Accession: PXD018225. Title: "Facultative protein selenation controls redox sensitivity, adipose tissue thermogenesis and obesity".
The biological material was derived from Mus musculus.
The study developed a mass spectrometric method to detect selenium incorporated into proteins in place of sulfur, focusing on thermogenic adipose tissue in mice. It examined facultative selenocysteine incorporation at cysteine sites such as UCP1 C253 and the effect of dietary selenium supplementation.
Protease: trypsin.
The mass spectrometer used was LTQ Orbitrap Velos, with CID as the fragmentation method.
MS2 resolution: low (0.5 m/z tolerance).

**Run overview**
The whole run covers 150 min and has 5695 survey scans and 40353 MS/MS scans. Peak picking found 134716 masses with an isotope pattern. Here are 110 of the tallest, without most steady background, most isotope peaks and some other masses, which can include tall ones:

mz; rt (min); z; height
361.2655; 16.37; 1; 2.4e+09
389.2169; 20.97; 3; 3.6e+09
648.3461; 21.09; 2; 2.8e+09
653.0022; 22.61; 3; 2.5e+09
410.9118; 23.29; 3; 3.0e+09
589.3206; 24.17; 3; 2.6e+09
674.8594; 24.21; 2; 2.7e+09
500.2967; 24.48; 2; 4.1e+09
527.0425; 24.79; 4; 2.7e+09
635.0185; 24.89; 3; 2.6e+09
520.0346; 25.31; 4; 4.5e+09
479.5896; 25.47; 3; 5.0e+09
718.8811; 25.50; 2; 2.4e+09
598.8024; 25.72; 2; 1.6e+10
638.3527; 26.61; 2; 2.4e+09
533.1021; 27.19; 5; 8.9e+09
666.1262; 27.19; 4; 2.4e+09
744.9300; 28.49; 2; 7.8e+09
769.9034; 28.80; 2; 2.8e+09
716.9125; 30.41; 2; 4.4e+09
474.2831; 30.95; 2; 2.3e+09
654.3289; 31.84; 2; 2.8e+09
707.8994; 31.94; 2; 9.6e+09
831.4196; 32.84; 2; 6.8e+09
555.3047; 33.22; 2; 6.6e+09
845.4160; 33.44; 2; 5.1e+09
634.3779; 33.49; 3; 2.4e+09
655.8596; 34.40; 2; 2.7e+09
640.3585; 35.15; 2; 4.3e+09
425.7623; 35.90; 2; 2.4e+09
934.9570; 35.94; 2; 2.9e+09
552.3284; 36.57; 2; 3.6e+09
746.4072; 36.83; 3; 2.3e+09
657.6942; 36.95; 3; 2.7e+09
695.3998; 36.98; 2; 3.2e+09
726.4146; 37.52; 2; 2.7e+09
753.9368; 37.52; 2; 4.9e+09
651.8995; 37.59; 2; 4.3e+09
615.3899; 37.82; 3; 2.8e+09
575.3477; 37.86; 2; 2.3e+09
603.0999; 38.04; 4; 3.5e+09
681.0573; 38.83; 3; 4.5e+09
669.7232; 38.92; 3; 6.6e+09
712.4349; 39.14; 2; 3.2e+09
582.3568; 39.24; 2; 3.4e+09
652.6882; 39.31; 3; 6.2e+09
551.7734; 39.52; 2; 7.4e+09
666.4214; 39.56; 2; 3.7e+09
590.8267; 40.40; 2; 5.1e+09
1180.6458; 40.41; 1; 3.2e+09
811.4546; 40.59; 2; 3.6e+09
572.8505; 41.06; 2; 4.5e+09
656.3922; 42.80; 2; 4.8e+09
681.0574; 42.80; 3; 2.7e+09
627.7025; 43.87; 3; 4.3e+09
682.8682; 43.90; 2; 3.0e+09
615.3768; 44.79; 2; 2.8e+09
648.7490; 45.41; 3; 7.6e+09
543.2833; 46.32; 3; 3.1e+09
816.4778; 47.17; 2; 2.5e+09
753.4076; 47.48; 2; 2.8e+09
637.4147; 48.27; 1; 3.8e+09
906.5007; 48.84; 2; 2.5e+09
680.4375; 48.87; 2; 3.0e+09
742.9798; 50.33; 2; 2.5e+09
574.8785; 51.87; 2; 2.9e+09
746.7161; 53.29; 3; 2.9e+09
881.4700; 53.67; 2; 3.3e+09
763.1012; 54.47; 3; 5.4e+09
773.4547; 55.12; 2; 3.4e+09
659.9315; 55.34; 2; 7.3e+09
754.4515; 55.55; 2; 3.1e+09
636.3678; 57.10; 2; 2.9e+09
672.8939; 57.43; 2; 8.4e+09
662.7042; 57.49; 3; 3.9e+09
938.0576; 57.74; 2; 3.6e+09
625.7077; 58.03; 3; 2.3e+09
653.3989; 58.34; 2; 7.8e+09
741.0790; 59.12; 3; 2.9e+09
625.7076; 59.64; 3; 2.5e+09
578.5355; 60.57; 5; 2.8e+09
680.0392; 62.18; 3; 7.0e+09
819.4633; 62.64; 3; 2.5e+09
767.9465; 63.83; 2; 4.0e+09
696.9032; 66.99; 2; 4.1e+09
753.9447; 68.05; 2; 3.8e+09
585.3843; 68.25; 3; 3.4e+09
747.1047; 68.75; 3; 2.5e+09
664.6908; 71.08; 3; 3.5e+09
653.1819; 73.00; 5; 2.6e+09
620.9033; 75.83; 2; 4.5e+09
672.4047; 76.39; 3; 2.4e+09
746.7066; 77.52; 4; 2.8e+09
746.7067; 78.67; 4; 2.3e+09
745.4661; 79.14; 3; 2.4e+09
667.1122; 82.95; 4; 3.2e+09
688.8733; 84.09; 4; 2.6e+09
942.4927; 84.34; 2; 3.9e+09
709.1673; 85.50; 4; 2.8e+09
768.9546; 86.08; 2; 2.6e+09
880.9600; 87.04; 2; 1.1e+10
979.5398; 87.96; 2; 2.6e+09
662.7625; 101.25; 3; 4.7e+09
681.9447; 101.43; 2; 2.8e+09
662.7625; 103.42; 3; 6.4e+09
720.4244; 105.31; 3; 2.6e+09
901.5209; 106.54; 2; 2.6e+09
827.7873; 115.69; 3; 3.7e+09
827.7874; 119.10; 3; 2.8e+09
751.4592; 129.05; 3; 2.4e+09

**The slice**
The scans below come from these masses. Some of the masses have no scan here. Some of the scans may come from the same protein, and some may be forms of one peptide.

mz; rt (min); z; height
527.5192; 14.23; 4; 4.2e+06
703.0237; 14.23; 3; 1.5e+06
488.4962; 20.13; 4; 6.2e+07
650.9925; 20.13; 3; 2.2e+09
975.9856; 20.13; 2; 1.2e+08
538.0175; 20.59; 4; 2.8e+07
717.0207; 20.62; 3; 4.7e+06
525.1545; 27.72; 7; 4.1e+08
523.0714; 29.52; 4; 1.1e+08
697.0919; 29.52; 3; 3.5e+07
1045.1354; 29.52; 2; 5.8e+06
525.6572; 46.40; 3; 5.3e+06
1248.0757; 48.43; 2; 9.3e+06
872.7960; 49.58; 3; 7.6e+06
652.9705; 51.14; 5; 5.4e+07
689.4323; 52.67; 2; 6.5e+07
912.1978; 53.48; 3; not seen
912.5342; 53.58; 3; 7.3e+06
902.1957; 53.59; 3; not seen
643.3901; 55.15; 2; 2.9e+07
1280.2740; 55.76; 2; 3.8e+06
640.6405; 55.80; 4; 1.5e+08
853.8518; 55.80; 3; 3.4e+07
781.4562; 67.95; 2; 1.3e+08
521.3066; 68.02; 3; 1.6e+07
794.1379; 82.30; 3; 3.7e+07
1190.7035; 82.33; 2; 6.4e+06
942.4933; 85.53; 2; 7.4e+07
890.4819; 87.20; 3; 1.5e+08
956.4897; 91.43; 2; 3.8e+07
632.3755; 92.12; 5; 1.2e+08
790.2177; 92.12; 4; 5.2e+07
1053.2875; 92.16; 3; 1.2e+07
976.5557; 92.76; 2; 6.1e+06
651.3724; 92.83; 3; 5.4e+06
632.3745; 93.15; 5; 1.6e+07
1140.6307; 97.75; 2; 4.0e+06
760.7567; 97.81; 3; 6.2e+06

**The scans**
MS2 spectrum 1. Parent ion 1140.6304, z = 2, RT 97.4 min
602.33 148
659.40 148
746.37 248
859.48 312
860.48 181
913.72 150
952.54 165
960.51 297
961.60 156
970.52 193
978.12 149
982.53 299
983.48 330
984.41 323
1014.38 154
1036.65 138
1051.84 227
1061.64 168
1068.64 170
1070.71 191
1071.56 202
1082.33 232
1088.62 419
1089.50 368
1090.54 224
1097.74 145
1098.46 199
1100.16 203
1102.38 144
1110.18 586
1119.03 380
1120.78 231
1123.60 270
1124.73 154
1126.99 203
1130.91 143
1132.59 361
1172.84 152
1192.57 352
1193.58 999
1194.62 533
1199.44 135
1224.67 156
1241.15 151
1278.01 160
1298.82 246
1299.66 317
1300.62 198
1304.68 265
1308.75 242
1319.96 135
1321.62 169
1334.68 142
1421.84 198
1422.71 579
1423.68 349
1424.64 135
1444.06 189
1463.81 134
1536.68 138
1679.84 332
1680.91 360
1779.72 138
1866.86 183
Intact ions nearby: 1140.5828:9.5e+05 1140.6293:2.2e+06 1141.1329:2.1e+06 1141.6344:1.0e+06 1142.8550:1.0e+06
Candidate: (tmt)-GESVGSITQPLPSSYLIFR [probable, 90%]
Fragment assignments: b4 602.33; b5 659.40; b6 746.37; b7 859.48; b7 M+1 860.48; b8 960.51; b8 M+1 961.60; y8 982.53; b9-NH3 1071.56; b9 1088.62; b9 M+1 1089.50; parent-NH3++ 1132.59; y10 1192.57; b11 1298.82; y12 1421.84

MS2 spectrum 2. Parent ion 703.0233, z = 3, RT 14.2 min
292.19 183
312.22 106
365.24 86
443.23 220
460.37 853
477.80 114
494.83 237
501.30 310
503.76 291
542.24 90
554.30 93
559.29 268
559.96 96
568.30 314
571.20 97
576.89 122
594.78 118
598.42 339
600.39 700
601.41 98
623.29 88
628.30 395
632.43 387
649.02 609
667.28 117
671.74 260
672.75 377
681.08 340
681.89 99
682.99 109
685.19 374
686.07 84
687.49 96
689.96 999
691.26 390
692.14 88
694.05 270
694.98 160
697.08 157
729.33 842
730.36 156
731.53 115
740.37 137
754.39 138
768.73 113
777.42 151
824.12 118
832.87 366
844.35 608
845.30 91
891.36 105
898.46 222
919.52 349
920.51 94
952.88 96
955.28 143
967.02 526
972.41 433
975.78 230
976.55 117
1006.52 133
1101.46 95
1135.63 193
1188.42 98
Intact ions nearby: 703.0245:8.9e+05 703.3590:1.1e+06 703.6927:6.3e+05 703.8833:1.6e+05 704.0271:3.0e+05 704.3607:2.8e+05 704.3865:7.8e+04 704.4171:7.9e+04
Candidate: (tmt)-RTVAVYSEQDTGQMHR [secure, 99%]
Fragment assignments: y2 312.22; y6++ 365.24; y3 443.23; b6++ 460.37; b7++ 503.76; b8-H2O++ 559.29; b8++ 568.30; y4 571.20; y10++ 594.78; b9-H2O++ 623.29; y5 628.30; b9++ 632.43; b10-H2O++ 681.08; b10++ 689.96; parent-H2O+++ 697.08; y6 729.33; y6 M+1 730.36; b11++ 740.37; b13-H2O++ 824.12; b13++ 832.87; y7 844.35; y7 M+1 845.30; b14++ 898.46; b6 919.52; b6 M+1 920.51; b15++ 967.02; y8 972.41; b7 1006.52; y9 1101.46; b8 1135.63; y10 1188.42

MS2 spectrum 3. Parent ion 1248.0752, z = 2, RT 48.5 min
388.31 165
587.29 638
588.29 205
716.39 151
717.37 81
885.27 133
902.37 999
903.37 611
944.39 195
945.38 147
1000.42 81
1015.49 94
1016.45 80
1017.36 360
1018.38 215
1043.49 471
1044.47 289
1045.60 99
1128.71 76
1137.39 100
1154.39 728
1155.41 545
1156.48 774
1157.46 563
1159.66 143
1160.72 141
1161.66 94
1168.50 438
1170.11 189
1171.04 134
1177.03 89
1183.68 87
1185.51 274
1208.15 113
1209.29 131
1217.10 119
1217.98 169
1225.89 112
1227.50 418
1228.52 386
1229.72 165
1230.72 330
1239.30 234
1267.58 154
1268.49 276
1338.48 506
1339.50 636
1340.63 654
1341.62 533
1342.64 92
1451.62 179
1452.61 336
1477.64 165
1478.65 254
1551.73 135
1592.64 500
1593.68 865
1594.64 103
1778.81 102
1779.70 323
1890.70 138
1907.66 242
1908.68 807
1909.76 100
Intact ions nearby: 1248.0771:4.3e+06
Candidate: (tmt)-NQDEC(nem)VIALHDC(nem)NGDVNR via the M+1 peak [probable, 95%]
Fragment assignments: y3 388.31; b3 587.29; b3 M+1 588.29; b4 716.39; b4 M+1 717.37; y7-NH3 885.27; y7 902.37; y7 M+1 903.37; b5 944.39; b5 M+1 945.38; y8-NH3 1000.42; a6 1015.49; y8 1017.36; y8 M+1 1018.38; b6 1043.49; b6 M+1 1044.47; a7 1128.71; y9-NH3 1137.39; y9 1154.39; y9 M+1 1155.41; b7 1156.48; b7 M+1 1157.46; b8 1227.50; b8 M+1 1228.52; y10 1267.58; y11 1338.48; b9 1340.63; b9 M+1 1341.62; y12 1451.62; b10 1477.64; b11 1592.64; y14 1778.81; y15-NH3 1890.70; y15 1907.66

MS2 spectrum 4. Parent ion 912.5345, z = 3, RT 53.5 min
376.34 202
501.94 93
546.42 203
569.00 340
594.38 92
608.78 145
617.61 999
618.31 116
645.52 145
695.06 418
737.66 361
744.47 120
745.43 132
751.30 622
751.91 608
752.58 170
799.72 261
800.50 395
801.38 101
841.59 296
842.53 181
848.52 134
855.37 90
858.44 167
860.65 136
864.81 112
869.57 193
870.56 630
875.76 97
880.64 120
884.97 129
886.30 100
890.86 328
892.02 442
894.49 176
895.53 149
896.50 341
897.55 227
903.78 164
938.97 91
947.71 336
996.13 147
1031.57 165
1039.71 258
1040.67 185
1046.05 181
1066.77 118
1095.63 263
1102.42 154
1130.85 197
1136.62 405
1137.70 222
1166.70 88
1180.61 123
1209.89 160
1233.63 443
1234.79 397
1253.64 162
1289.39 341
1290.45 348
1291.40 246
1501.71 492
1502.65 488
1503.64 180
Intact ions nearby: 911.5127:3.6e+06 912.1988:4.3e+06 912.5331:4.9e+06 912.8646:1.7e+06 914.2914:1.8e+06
Candidate: (tmt)-SSQAAATRPASMLPPPTPVVAVK(tmt) via the M+1 peak [secure, 98%]
Fragment assignments: y1 376.34; b8++ 501.94; y3 546.42; y9++ 569.00; y10++ 617.61; y4 645.52; b12++ 695.06; y5 744.47; b6 745.43; b13++ 751.30; b14++ 799.72; y6 841.59; y6 M+1 842.53; b15++ 848.52; b17++ 947.71; y18++ 1031.57; y8 1039.71; y8 M+1 1040.67; b19++ 1046.05; y19++ 1066.77; y20++ 1102.42; b21++ 1130.85; y9 1136.62; y9 M+1 1137.70; b22++ 1180.61; y22++ 1209.89; y10 1233.63; y10 M+1 1234.79; b13 1501.71; b13 M+1 1502.65

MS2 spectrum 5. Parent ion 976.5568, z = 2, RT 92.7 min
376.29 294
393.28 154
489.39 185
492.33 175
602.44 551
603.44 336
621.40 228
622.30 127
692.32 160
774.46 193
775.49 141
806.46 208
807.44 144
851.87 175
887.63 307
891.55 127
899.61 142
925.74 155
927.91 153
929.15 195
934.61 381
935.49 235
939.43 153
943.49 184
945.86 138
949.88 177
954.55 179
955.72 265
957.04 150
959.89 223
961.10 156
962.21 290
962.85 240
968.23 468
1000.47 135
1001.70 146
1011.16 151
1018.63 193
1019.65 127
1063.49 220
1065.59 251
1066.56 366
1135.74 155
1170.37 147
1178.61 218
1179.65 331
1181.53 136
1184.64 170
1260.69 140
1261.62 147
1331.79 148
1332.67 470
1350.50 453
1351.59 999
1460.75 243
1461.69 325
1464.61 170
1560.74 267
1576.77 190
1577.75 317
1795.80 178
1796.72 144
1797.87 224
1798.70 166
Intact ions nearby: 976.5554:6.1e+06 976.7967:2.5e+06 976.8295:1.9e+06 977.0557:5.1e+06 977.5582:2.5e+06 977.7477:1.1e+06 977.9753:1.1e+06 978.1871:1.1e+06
Candidate: (tmt)-YVEANQMLGDLIK(tmt) [secure, 99%]
Fragment assignments: y1 376.29; b1 393.28; y2 489.39; b2 492.33; y3 602.44; b3 621.40; b4 692.32; y5 774.46; b5 806.46; y6 887.63; b6 934.61; b6 M+1 935.49; y7 1018.63; y7 M+1 1019.65; b7 1065.59; b8 1178.61; y9 1260.69; y10 1331.79; b10-H2O 1332.67; b10 1350.50; y11 1460.75; b12 1576.77

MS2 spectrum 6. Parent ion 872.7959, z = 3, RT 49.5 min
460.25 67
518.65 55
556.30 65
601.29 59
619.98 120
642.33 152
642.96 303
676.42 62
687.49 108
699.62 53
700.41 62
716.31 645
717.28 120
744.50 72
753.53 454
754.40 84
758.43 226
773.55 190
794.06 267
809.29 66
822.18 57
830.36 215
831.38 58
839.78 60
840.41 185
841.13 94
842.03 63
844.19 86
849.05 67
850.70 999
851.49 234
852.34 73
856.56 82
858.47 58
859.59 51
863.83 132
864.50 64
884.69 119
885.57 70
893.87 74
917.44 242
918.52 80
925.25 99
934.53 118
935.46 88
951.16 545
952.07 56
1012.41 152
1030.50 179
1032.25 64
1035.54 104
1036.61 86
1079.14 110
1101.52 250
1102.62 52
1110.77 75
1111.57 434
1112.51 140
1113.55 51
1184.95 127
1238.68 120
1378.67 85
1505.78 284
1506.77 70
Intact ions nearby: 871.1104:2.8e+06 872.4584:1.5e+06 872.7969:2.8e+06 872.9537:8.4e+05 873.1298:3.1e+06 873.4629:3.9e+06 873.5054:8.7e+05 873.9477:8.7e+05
Candidate: (tmt)-GDAQDPAQVPGLHALSPASDATLR [secure, 99%]
Fragment assignments: y4 460.25; b4 601.29; y12++ 619.98; y13++ 676.42; b5 716.31; b5 M+1 717.28; y15-H2O++ 744.50; y15++ 753.53; b13++ 758.43; b14++ or y16-H2O++ 794.06; y8 830.36; y8 M+1 831.38; b15++ 850.70; y9 917.44; y9 M+1 918.52; y19++ 951.16; y10 1030.50; b20++ 1079.14; y11 1101.52; y11 M+1 1102.62; b9 1111.57; b9 M+1 1112.51; y12 1238.68; b12 1378.67; y15 1505.78; y15 M+1 1506.77

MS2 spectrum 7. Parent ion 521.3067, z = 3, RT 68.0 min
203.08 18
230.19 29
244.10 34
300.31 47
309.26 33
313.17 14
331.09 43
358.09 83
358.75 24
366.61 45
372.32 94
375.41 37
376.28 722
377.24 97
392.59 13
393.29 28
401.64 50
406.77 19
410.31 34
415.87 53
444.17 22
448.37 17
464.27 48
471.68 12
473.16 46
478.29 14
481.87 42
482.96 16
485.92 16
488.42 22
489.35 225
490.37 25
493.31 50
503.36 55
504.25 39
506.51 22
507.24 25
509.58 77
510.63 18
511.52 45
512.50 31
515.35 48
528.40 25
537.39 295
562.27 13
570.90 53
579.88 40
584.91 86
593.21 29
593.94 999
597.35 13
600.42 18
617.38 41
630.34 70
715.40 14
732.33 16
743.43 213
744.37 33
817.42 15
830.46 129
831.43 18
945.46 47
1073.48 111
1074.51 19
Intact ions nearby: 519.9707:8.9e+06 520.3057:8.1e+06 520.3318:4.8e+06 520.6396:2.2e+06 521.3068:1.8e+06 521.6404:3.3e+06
Candidate: (tmt)-WVDISDQLK(tmt) [secure, 99%]
Fragment assignments: y3++ 309.26; b4++ 372.32; y1 376.28; y1 M+1 377.24; y5++ 410.31; b5++ 415.87; b6-H2O++ 464.27; y2 489.35; y2 M+1 490.37; b2 515.35; b7-H2O++ 528.40; b7++ 537.39; b8-H2O++ 584.91; b8++ 593.94; y3 617.38; b3 630.34; b4 743.43; b4 M+1 744.37; b5 830.46; b5 M+1 831.43; b6 945.46; b7 1073.48; b7 M+1 1074.51

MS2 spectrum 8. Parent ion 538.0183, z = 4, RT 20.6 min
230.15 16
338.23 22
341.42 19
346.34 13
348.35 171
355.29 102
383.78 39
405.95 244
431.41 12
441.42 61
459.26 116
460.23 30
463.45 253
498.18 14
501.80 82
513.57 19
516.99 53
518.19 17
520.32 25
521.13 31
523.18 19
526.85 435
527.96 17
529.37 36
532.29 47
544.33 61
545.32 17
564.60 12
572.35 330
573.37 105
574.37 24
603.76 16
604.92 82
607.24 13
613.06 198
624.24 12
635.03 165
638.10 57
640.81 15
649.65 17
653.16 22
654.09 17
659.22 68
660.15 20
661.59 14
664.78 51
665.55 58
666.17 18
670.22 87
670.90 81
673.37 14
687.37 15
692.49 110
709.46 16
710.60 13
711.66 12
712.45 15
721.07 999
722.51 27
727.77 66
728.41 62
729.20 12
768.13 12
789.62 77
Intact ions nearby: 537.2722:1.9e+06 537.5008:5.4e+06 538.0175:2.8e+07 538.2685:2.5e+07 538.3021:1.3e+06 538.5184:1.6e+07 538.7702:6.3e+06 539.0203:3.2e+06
Candidate: (tmt)-TAGIHGDC(nem)DDDK(tmt)YR [secure, 99%]
Fragment assignments: y2 338.23; y3++ 348.35; b5++ 355.29; b6++ 383.78; y4++ 405.95; b3 459.26; b3 M+1 460.23; y5++ 463.45; y10+++ 526.85; b4 572.35; b4 M+1 573.37; b12+++ 604.92; b9++ 613.06; y7++ 635.03; b10++ 670.22; y8++ 692.49; y9++ 721.07; b11++ 727.77; y10++ 789.62

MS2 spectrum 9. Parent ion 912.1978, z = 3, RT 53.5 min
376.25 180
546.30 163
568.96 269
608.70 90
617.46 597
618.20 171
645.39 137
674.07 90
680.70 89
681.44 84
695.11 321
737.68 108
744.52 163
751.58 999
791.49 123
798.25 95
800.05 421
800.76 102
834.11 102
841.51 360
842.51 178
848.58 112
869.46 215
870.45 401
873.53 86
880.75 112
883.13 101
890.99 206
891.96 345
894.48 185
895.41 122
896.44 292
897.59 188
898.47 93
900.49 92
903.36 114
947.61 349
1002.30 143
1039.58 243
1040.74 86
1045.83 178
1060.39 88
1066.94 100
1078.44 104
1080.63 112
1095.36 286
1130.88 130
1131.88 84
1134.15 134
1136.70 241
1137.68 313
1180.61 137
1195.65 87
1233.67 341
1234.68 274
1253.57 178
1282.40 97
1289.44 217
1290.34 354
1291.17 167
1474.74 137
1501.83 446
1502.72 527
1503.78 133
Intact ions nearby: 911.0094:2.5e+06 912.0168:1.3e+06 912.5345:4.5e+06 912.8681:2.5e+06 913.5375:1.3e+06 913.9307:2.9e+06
Candidate: (tmt)-SSQAAATRPASMLPPPTPVVAVK(tmt) [secure, 99%]
Fragment assignments: y1 376.25; y3 546.30; y9++ 568.96; y10++ 617.46; y4 645.39; y11++ 674.07; b12++ 695.11; y5 744.52; b13++ 751.58; b14++ 800.05; y6 841.51; y6 M+1 842.51; b15++ 848.58; b17++ 947.61; y8 1039.58; y8 M+1 1040.74; b19++ 1045.83; y19++ 1066.94; b20++ 1095.36; b21++ 1130.88; y9 1136.70; b22++ 1180.61; y10 1233.67; y10 M+1 1234.68; b13 1501.83

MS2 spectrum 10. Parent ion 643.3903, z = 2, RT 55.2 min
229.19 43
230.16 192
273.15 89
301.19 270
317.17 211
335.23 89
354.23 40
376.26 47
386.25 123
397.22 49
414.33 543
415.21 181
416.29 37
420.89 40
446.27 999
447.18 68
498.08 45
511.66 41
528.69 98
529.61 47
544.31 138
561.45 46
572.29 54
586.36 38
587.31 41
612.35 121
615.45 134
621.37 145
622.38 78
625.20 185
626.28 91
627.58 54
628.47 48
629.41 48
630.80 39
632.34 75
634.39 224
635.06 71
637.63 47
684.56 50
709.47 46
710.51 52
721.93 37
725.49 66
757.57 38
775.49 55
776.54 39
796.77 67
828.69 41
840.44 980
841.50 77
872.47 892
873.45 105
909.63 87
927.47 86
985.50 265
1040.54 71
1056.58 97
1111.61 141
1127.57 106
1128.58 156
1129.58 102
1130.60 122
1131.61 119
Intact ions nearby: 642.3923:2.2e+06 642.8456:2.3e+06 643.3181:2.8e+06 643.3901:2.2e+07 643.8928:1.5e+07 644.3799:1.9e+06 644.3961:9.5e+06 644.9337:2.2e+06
Candidate: (tmt)-ALPTLDSLAR [secure, 99%]
Fragment assignments: y2-NH3 229.19; a1 273.15; b1 301.19; a2 386.25; b2-NH3 397.22; b2 414.33; b2 M+1 415.21; y4 446.27; y4 M+1 447.18; y5-NH3 544.31; b4 612.35; parent-H2O++ 634.39; b5 725.49; y7 775.49; b6 840.44; b6 M+1 841.50; y8 872.47; y8 M+1 873.45; b7 927.47; y9 985.50; b8 1040.54; b9 1111.61

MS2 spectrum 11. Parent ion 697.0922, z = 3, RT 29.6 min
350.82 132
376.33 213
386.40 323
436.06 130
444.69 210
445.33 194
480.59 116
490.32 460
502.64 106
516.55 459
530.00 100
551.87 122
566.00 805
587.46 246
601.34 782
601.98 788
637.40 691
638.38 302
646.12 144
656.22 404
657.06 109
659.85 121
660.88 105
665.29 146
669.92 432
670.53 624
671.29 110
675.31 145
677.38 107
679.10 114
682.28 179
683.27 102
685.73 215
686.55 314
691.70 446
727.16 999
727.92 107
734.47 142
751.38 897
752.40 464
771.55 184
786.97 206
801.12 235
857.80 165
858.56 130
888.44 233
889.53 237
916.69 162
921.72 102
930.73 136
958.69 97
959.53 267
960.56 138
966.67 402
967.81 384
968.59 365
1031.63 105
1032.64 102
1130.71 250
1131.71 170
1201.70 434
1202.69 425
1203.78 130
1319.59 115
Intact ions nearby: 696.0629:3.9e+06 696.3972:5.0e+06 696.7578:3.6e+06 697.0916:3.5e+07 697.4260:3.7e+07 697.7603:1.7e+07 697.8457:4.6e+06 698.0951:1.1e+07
Candidate: (tmt)-K(tmt)IAPYVAHNFNK(tmt) [secure, 99%]
Fragment assignments: b2++ 350.82; y1 or y4++ 376.33; b3++ 386.40; y6++ 480.59; y2 490.32; b5++ 516.55; y7++ 530.00; b6++ 566.00; b1 587.46; b7++ 601.34; y3 637.40; y3 M+1 638.38; y9++ 659.85; b8++ 669.92; b9++ 727.16; y4 751.38; y4 M+1 752.40; b3 771.55; b11++ 857.80; y5 888.44; y6 959.53; y6 M+1 960.56; b5 1031.63; b6 1130.71; b6 M+1 1131.71; b7 1201.70

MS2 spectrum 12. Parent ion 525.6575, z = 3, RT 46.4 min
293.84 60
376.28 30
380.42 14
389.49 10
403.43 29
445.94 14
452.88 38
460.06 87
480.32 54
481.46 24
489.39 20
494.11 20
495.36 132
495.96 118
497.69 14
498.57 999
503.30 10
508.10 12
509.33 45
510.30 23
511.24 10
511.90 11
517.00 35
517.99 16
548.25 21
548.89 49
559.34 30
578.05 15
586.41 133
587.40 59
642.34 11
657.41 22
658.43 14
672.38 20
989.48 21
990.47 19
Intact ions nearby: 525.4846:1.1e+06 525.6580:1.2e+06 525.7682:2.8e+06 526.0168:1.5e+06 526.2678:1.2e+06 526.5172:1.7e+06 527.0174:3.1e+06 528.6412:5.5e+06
Candidate: (tmt)-LHPC(nem)LAPIK(tmt) [secure, 99%]
Fragment assignments: y3++ 293.84; y1 376.28; b4++ 403.43; b5++ 460.06; b2 480.32; b2 M+1 481.46; b6++ 495.36; y7++ 548.25; b3-H2O 559.34; y3 586.41; y3 M+1 587.40; y4 657.41; b6 989.48

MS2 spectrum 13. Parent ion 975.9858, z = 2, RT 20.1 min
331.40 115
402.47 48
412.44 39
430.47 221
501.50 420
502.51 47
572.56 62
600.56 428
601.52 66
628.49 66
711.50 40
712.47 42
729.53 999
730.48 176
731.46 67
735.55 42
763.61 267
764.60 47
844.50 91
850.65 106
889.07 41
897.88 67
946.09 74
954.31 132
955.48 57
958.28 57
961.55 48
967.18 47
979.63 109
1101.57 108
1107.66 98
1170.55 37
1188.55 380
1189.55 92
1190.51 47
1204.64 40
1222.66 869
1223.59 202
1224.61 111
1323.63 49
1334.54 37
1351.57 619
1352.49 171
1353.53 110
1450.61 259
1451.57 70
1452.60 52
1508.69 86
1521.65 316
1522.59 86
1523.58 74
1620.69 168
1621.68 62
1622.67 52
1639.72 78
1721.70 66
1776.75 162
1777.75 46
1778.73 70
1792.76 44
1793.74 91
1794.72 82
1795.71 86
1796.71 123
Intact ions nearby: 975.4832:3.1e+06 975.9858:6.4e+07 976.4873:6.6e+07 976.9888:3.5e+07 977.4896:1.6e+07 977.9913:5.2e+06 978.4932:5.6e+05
Against scan 2, this peptide measures about 156.09 Da lighter. Recurring here: scan 2's y5, y6, y7, y9 and y10. Moved by the same mass, divided by the ion's charge: scan 2's b6 to 763.61 (b5 here), b7 to 850.65 (b6 here), b8 to 979.63 (b7 here), b15++ to 889.07 (b14++ here).
Candidate: (tmt)-TVAVYSEQDTGQMHR [secure, 99%]
Fragment assignments: b1 331.40; a2 402.47; b2-H2O 412.44; b2 430.47; b3 501.50; b3 M+1 502.51; a4 572.56; b4 600.56; b4 M+1 601.52; y5 628.49; y6-H2O 711.50; y6-NH3 712.47; y6 729.53; y6 M+1 730.48; a5 735.55; b5 763.61; b5 M+1 764.60; y7 844.50; b6 850.65; b14++ 889.07; b7-H2O 961.55; parent-H2O++ 967.18; b7 979.63; y9 1101.57; b8 1107.66; y10-H2O 1170.55; y10 1188.55; y10 M+1 1189.55; b9-H2O 1204.64; b9 1222.66; b9 M+1 1223.59; b10 1323.63; y11-NH3 1334.54; y11 1351.57; y11 M+1 1352.49; y12 1450.61; y12 M+1 1451.57; b12 1508.69; y13 1521.65; y13 M+1 1522.59; y14 1620.69; y14 M+1 1621.68; b13 1639.72; b14 1776.75; b14 M+1 1777.75

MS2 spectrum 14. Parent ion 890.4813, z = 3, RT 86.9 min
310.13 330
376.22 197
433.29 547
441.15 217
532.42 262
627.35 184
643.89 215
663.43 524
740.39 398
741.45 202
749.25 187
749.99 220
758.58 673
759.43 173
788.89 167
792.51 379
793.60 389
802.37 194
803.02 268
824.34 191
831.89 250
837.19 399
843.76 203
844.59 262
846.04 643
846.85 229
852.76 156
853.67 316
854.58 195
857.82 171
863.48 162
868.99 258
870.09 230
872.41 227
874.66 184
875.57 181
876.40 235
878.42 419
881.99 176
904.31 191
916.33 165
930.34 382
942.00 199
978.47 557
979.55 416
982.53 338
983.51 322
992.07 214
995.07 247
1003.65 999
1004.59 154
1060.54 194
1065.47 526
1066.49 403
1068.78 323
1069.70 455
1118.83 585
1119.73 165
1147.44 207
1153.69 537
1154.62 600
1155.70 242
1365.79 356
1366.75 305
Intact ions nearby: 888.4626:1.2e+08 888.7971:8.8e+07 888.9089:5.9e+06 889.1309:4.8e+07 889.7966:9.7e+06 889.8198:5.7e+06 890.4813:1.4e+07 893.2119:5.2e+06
Candidate: (tmt)-AINVLLEGNPDTHSWEMVGK(tmt) via the M+1 peak [probable, 85%]
Fragment assignments: y1 376.22; y2 433.29; y3 532.42; b4 627.35; y15+++ 643.89; y4 663.43; b5 740.39; b5 M+1 741.45; y11++ 758.58; y5 792.51; b13-H2O++ 793.60; b13++ 802.37; y13++ 843.76; b14++ 846.04; b6 853.67; b6 M+1 854.58; y6 978.47; y6 M+1 979.55; b7 982.53; b16++ 1003.65; y7 1065.47; y7 M+1 1066.49; b18++ 1118.83; b19++ 1147.44; b9 1153.69; b11 1365.79; b11 M+1 1366.75

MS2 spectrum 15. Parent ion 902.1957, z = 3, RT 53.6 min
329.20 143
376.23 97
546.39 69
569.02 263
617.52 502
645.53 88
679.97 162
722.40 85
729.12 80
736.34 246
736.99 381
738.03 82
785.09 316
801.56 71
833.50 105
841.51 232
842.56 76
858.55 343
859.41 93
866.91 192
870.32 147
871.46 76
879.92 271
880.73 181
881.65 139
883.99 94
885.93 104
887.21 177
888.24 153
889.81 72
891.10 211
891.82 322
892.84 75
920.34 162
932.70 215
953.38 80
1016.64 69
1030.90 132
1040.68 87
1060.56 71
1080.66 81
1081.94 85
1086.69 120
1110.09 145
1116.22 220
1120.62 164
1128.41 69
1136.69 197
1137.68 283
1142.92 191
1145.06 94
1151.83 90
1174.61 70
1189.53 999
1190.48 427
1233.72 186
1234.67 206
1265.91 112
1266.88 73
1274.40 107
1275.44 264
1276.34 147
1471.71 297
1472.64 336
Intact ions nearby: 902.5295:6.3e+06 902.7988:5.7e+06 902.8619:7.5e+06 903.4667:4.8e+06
Candidate: (tmt)-SSQAAAARPASMLPPPTPVVAVK(tmt) [secure, 99%]
Fragment assignments: y1 376.23; y3 546.39; y9++ 569.02; y10++ 617.52; y4 645.53; b12++ 679.97; b13++ 736.34; b14++ 785.09; b15++ 833.50; y6 841.51; y6 M+1 842.56; y15++ 866.91; b17++ 932.70; b19++ 1030.90; y9 1136.69; y10 1233.72; b13 1471.71; b13 M+1 1472.64

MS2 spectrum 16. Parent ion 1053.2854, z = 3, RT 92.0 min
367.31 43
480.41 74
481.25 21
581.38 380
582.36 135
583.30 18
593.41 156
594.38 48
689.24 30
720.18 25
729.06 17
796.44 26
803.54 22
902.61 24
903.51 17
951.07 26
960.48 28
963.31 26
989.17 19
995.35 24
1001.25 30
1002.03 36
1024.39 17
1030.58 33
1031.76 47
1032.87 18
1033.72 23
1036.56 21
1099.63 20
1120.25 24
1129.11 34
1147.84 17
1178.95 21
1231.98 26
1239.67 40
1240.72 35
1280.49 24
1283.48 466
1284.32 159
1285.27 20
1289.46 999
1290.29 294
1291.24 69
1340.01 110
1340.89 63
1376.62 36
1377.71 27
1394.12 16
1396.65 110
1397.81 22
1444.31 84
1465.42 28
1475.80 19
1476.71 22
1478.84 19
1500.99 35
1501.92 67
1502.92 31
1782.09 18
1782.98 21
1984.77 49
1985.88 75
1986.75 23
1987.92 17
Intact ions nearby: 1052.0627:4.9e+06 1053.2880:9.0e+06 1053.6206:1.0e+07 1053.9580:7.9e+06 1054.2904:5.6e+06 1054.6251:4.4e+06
Candidate: (tmt)-HLLPLVQC(nem)PTLIVHGEK(tmt)DPLVPR [secure, 99%]
Fragment assignments: b1 367.31; b2 480.41; b2 M+1 481.25; y5 581.38; y5 M+1 582.36; b3 593.41; b3 M+1 594.38; b5 803.54; b6 902.61; b6 M+1 903.51; b7 1030.58; y7-NH3 1036.56; b17++ 1231.98; y9 1239.67; y20++ 1283.48; b18++ 1289.46; y21++ 1340.01; y10 1376.62; y10 M+1 1377.71; y22++ 1396.65; b21++ 1444.31; y11 1475.80; b13 1782.09; b13 M+1 1782.98

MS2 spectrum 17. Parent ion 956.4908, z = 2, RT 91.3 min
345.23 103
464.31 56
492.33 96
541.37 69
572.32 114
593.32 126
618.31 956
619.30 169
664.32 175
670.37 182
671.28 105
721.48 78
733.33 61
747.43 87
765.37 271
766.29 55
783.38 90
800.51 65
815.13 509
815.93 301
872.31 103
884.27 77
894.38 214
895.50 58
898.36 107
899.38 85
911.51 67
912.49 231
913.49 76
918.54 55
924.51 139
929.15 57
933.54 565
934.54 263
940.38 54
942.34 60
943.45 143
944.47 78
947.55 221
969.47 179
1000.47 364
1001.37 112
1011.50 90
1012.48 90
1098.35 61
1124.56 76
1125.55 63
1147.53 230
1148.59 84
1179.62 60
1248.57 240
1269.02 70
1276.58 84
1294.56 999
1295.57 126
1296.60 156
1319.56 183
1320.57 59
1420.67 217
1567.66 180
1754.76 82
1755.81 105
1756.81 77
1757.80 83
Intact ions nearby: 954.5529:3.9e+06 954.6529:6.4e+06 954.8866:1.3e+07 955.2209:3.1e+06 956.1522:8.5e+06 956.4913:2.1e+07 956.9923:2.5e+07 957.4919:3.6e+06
Candidate: (tmt)-DFTATFGPLDS(fo)LNTR [favoured, 80%]; or (tmt)-DFTATFGPLDSLNT(fo)R [outside chance, 5%]
Fragment assignments under the best match: b1 345.23; a2 464.31; b2 492.33; b3 593.32; y5 618.31; y5 M+1 619.30; b4 664.32; y6 733.33; b5-H2O 747.43; b5 765.37; b5 M+1 766.29; b6-H2O 894.38; b6-H2O M+1 895.50; b6 912.49; b6 M+1 913.49; y8 943.45; y8 M+1 944.47; parent-H2O++ 947.55; b7 969.47; y9 1000.47; y9 M+1 1001.37; y10 1147.53; y10 M+1 1148.59; b9 1179.62; y11 1248.57; b10-H2O 1276.58; b10 1294.56; b10 M+1 1295.57; y12 1319.56; y12 M+1 1320.57; y13 1420.67; y14 1567.66

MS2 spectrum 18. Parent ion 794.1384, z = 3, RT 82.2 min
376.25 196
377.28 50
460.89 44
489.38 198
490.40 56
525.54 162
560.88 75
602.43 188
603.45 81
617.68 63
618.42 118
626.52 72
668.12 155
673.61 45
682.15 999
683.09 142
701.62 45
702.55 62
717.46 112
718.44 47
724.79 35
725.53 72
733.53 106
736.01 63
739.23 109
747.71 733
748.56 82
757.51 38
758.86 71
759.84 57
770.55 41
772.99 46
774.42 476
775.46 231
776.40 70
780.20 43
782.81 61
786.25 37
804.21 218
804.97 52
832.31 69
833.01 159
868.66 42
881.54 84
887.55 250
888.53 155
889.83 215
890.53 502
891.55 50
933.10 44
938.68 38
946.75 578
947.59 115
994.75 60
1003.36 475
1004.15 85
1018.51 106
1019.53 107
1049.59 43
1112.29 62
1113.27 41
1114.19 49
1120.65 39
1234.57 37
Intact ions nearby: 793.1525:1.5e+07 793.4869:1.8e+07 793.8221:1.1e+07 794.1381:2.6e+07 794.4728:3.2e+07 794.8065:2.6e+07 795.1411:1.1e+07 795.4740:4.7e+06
Relative to scan 5, this peptide measures about 428.29 Da heavier. Recurring here: scan 5's y1, y2, y3, y5, y6 and y7. Moved by the same mass: scan 5's b3 to 1049.59 (b5 here), b4 to 1120.65 (b6 here), b5 to 1234.57 (b7 here).
Candidate: (tmt)-K(tmt)AYVEANQMLGDLIK(tmt) [secure, 99%]
Fragment assignments: y1 376.25; y1 M+1 377.28; b4++ 460.89; y2 489.38; y2 M+1 490.40; b5++ 525.54; b6++ 560.88; y3 602.43; y3 M+1 603.45; b8++ 682.15; y4 717.46; y4 M+1 718.44; b9++ 747.71; y5-NH3 757.51; y5 774.42; y5 M+1 775.46; b10++ 804.21; y6 887.55; y6 M+1 888.53; b12++ 889.83; b13++ 946.75; b14++ 1003.36; y7 1018.51; b5 1049.59; b6 1120.65; b7 1234.57

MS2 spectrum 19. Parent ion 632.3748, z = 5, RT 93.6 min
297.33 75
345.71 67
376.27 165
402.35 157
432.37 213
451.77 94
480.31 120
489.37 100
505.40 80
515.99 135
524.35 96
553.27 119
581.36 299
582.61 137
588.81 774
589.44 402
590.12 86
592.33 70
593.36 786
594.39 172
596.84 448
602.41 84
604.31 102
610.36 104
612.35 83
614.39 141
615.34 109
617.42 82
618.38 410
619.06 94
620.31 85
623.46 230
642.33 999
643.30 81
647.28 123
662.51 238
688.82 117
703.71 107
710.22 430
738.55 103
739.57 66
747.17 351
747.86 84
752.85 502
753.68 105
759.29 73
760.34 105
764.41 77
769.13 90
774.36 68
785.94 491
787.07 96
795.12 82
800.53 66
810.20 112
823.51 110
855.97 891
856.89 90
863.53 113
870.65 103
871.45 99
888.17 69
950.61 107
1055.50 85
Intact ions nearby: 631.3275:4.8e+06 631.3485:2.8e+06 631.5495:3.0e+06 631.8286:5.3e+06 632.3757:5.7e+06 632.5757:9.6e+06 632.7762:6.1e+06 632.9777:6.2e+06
Same neutral mass as scan 16, at another charge, but 2 min later. Recurring here: scan 16's b2, b3 and y5.
Candidate: (tmt)-HLLPLVQC(nem)PTLIVHGEK(tmt)DPLVPR [secure, 99%]
Fragment assignments: b3++ 297.33; b4++ 345.71; b5++ 402.35; b6++ 451.77; b2 480.31; b7++ 515.99; y5 581.36; y8++ 592.33; b3 593.36; b3 M+1 594.39; y16+++ 710.22; y11++ 738.55; y17+++ 752.85; b11++ or y18+++ 785.94; y12++ 795.12; y20+++ 855.97; y15++ 950.61

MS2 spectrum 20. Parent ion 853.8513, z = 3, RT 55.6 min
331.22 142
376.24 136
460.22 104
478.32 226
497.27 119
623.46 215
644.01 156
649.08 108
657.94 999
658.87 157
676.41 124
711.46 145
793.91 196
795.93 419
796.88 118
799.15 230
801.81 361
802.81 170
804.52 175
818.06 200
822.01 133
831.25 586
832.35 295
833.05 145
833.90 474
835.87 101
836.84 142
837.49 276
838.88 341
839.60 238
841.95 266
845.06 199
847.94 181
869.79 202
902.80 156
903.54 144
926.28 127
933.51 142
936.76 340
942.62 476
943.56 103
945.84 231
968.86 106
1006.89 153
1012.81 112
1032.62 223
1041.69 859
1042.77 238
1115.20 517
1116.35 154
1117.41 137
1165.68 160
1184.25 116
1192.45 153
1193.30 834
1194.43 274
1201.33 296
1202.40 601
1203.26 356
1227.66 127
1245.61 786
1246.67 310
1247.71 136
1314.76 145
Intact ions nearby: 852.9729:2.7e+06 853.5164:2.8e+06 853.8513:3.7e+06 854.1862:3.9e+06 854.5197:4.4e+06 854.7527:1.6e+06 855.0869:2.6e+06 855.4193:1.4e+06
Candidate: (tmt)-TFPTPIAK(tmt)PPVFTGK(tmt)DR [secure, 99%]
Fragment assignments: b1 331.22; b2-H2O 460.22; b2 478.32; y9++ 623.46; b8-H2O++ 649.08; b8++ 657.94; b4 676.41; y10++ 801.81; b11++ 804.52; y11++ 837.49; parent-H2O+++ 847.94; y13++ 942.62; y15++ 1041.69; y16++ 1115.20; b16-H2O++ 1184.25; b16++ 1193.30; y9 1245.61; y9 M+1 1246.67; b8 1314.76

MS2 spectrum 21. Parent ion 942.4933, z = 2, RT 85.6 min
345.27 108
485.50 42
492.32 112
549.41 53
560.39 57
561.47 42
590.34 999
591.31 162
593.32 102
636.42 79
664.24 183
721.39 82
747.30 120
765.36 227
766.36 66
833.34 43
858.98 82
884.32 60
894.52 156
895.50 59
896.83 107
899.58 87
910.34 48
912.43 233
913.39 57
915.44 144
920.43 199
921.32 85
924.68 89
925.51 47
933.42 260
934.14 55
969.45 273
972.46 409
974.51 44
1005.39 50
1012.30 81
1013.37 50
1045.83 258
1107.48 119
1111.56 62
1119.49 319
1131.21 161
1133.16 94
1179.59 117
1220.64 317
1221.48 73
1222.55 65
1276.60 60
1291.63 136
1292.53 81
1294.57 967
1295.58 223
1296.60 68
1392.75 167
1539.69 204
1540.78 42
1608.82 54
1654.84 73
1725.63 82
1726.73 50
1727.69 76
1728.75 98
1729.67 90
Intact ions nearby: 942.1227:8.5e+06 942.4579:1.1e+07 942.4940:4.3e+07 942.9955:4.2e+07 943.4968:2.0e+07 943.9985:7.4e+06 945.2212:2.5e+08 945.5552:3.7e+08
Candidate: (tmt)-DFTATFGPLDSLNTR [secure, 99%]
Fragment assignments: b1 345.27; b2 492.32; y10++ 560.39; y5 590.34; y5 M+1 591.31; b3 593.32; a4 636.42; b4 664.24; b5-H2O 747.30; b5 765.36; b5 M+1 766.36; a6 884.32; b6-H2O 894.52; b6-H2O M+1 895.50; b6 912.43; b6 M+1 913.39; y8 915.44; parent-H2O++ 933.42; b7 969.45; y9 972.46; y10 1119.49; b9 1179.59; y11 1220.64; y11 M+1 1221.48; b10-H2O 1276.60; y12 1291.63; y12 M+1 1292.53; b10 1294.57; b10 M+1 1295.58; y13 1392.75; y14 1539.69; y14 M+1 1540.78; b13 1608.82

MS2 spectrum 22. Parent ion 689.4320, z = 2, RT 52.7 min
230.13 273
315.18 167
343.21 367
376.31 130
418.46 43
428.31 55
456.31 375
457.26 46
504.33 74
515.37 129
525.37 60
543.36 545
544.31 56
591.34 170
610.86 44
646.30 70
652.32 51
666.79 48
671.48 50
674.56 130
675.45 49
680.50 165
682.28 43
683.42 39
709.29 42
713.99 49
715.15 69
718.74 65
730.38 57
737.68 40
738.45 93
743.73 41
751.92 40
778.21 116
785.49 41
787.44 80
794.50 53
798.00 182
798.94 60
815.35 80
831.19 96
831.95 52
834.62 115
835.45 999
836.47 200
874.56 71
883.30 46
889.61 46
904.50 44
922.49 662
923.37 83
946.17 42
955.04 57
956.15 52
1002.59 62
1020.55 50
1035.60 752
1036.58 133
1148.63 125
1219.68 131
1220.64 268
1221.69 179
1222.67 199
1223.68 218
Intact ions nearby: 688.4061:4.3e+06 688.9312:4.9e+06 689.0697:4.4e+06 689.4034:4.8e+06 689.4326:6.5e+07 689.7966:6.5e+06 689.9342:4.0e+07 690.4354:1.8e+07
Candidate: (tmt)-ILSPFSQK(tmt) [secure, 99%]
Fragment assignments: a1 315.18; b1 343.21; y1 376.31; a2 428.31; b2 456.31; b2 M+1 457.26; y2 504.33; a3 515.37; b3-H2O 525.37; b3 543.36; b3 M+1 544.31; y3 591.34; parent-H2O++ 680.50; y4 738.45; b5 787.44; y5 835.45; y5 M+1 836.47; b6 874.56; y6-H2O 904.50; y6 922.49; y6 M+1 923.37; b7 1002.59; y7 1035.60; y7 M+1 1036.58

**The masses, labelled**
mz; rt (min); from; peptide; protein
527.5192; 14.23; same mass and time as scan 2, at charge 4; (tmt)-RTVAVYSEQDTGQMHR; Pc
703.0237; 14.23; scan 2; (tmt)-RTVAVYSEQDTGQMHR; Pc
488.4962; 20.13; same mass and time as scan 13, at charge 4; (tmt)-TVAVYSEQDTGQMHR; Pc
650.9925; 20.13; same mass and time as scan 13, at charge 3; (tmt)-TVAVYSEQDTGQMHR; Pc
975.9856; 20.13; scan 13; (tmt)-TVAVYSEQDTGQMHR; Pc
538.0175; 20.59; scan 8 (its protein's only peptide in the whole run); (tmt)-TAGIHGDC(nem)DDDK(tmt)YR; Zfpl1 (rests on one peptide)
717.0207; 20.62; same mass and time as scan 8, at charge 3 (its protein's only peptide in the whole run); (tmt)-TAGIHGDC(nem)DDDK(tmt)YR; Zfpl1 (rests on one peptide)
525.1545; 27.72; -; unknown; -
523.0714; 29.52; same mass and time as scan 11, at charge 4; (tmt)-K(tmt)IAPYVAHNFNK(tmt); Pc
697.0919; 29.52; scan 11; (tmt)-K(tmt)IAPYVAHNFNK(tmt); Pc
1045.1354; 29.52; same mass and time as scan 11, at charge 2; (tmt)-K(tmt)IAPYVAHNFNK(tmt); Pc
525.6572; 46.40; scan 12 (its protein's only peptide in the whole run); (tmt)-LHPC(nem)LAPIK(tmt); Polg2 (rests on one peptide)
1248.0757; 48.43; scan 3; (tmt)-NQDEC(nem)VIALHDC(nem)NGDVNR via the M+1 peak; Ubap2l
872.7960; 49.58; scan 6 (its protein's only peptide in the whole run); (tmt)-GDAQDPAQVPGLHALSPASDATLR; Grb14 (rests on one peptide)
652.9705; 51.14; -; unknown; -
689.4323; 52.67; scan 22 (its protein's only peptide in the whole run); (tmt)-ILSPFSQK(tmt); Dmxl1 (rests on one peptide)
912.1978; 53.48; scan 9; (tmt)-SSQAAATRPASMLPPPTPVVAVK(tmt); Fam110c
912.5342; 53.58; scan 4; (tmt)-SSQAAATRPASMLPPPTPVVAVK(tmt) via the M+1 peak; Fam110c
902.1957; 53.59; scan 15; (tmt)-SSQAAAARPASMLPPPTPVVAVK(tmt); Fam110c
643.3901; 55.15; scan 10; (tmt)-ALPTLDSLAR; Fam110c
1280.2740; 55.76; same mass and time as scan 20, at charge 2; (tmt)-TFPTPIAK(tmt)PPVFTGK(tmt)DR; Dbt
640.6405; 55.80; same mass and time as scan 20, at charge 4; (tmt)-TFPTPIAK(tmt)PPVFTGK(tmt)DR; Dbt
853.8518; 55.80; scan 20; (tmt)-TFPTPIAK(tmt)PPVFTGK(tmt)DR; Dbt
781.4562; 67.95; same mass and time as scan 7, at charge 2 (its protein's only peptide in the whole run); (tmt)-WVDISDQLK(tmt); Nudt9 (rests on one peptide)
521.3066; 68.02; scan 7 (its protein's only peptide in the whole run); (tmt)-WVDISDQLK(tmt); Nudt9 (rests on one peptide)
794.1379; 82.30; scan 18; (tmt)-K(tmt)AYVEANQMLGDLIK(tmt); Pc
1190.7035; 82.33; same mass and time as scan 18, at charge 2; (tmt)-K(tmt)AYVEANQMLGDLIK(tmt); Pc
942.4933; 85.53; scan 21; (tmt)-DFTATFGPLDSLNTR; Pc
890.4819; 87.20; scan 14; (tmt)-AINVLLEGNPDTHSWEMVGK(tmt) via the M+1 peak; Ubap2l
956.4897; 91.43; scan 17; (tmt)-DFTATFGPLDS(fo)LNTR (site uncertain); Pc
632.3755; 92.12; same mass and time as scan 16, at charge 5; (tmt)-HLLPLVQC(nem)PTLIVHGEK(tmt)DPLVPR; Bphl
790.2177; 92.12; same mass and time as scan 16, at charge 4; (tmt)-HLLPLVQC(nem)PTLIVHGEK(tmt)DPLVPR; Bphl
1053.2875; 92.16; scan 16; (tmt)-HLLPLVQC(nem)PTLIVHGEK(tmt)DPLVPR; Bphl
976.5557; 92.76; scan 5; (tmt)-YVEANQMLGDLIK(tmt); Pc
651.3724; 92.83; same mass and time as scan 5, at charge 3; (tmt)-YVEANQMLGDLIK(tmt); Pc
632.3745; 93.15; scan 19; (tmt)-HLLPLVQC(nem)PTLIVHGEK(tmt)DPLVPR; Bphl
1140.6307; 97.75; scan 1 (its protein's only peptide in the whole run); (tmt)-GESVGSITQPLPSSYLIFR; Osbpl5 (rests on one peptide)
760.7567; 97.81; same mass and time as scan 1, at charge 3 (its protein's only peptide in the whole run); (tmt)-GESVGSITQPLPSSYLIFR; Osbpl5 (rests on one peptide)

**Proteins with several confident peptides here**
- Scans 2, 5, 11, 13, 17, 18 and 21: 6 peptides of Pyruvate carboxylase, mitochondrial (Pc, Q05920). These scans cover residues 62-77, 589-600, 892-906 and 1022-1036 of its 1178 residues.
- Scans 3 and 14: 2 peptides of Ubiquitin-associated protein 2-like (Ubap2l, Q80X50). These scans cover residues 64-101 of its 1107 residues.
- Scans 4, 9, 10 and 15: 3 peptides of Protein FAM110C (Fam110c, Q8VE94). These scans cover residues 3-12, 161-183 and 255-277 of its 421 residues.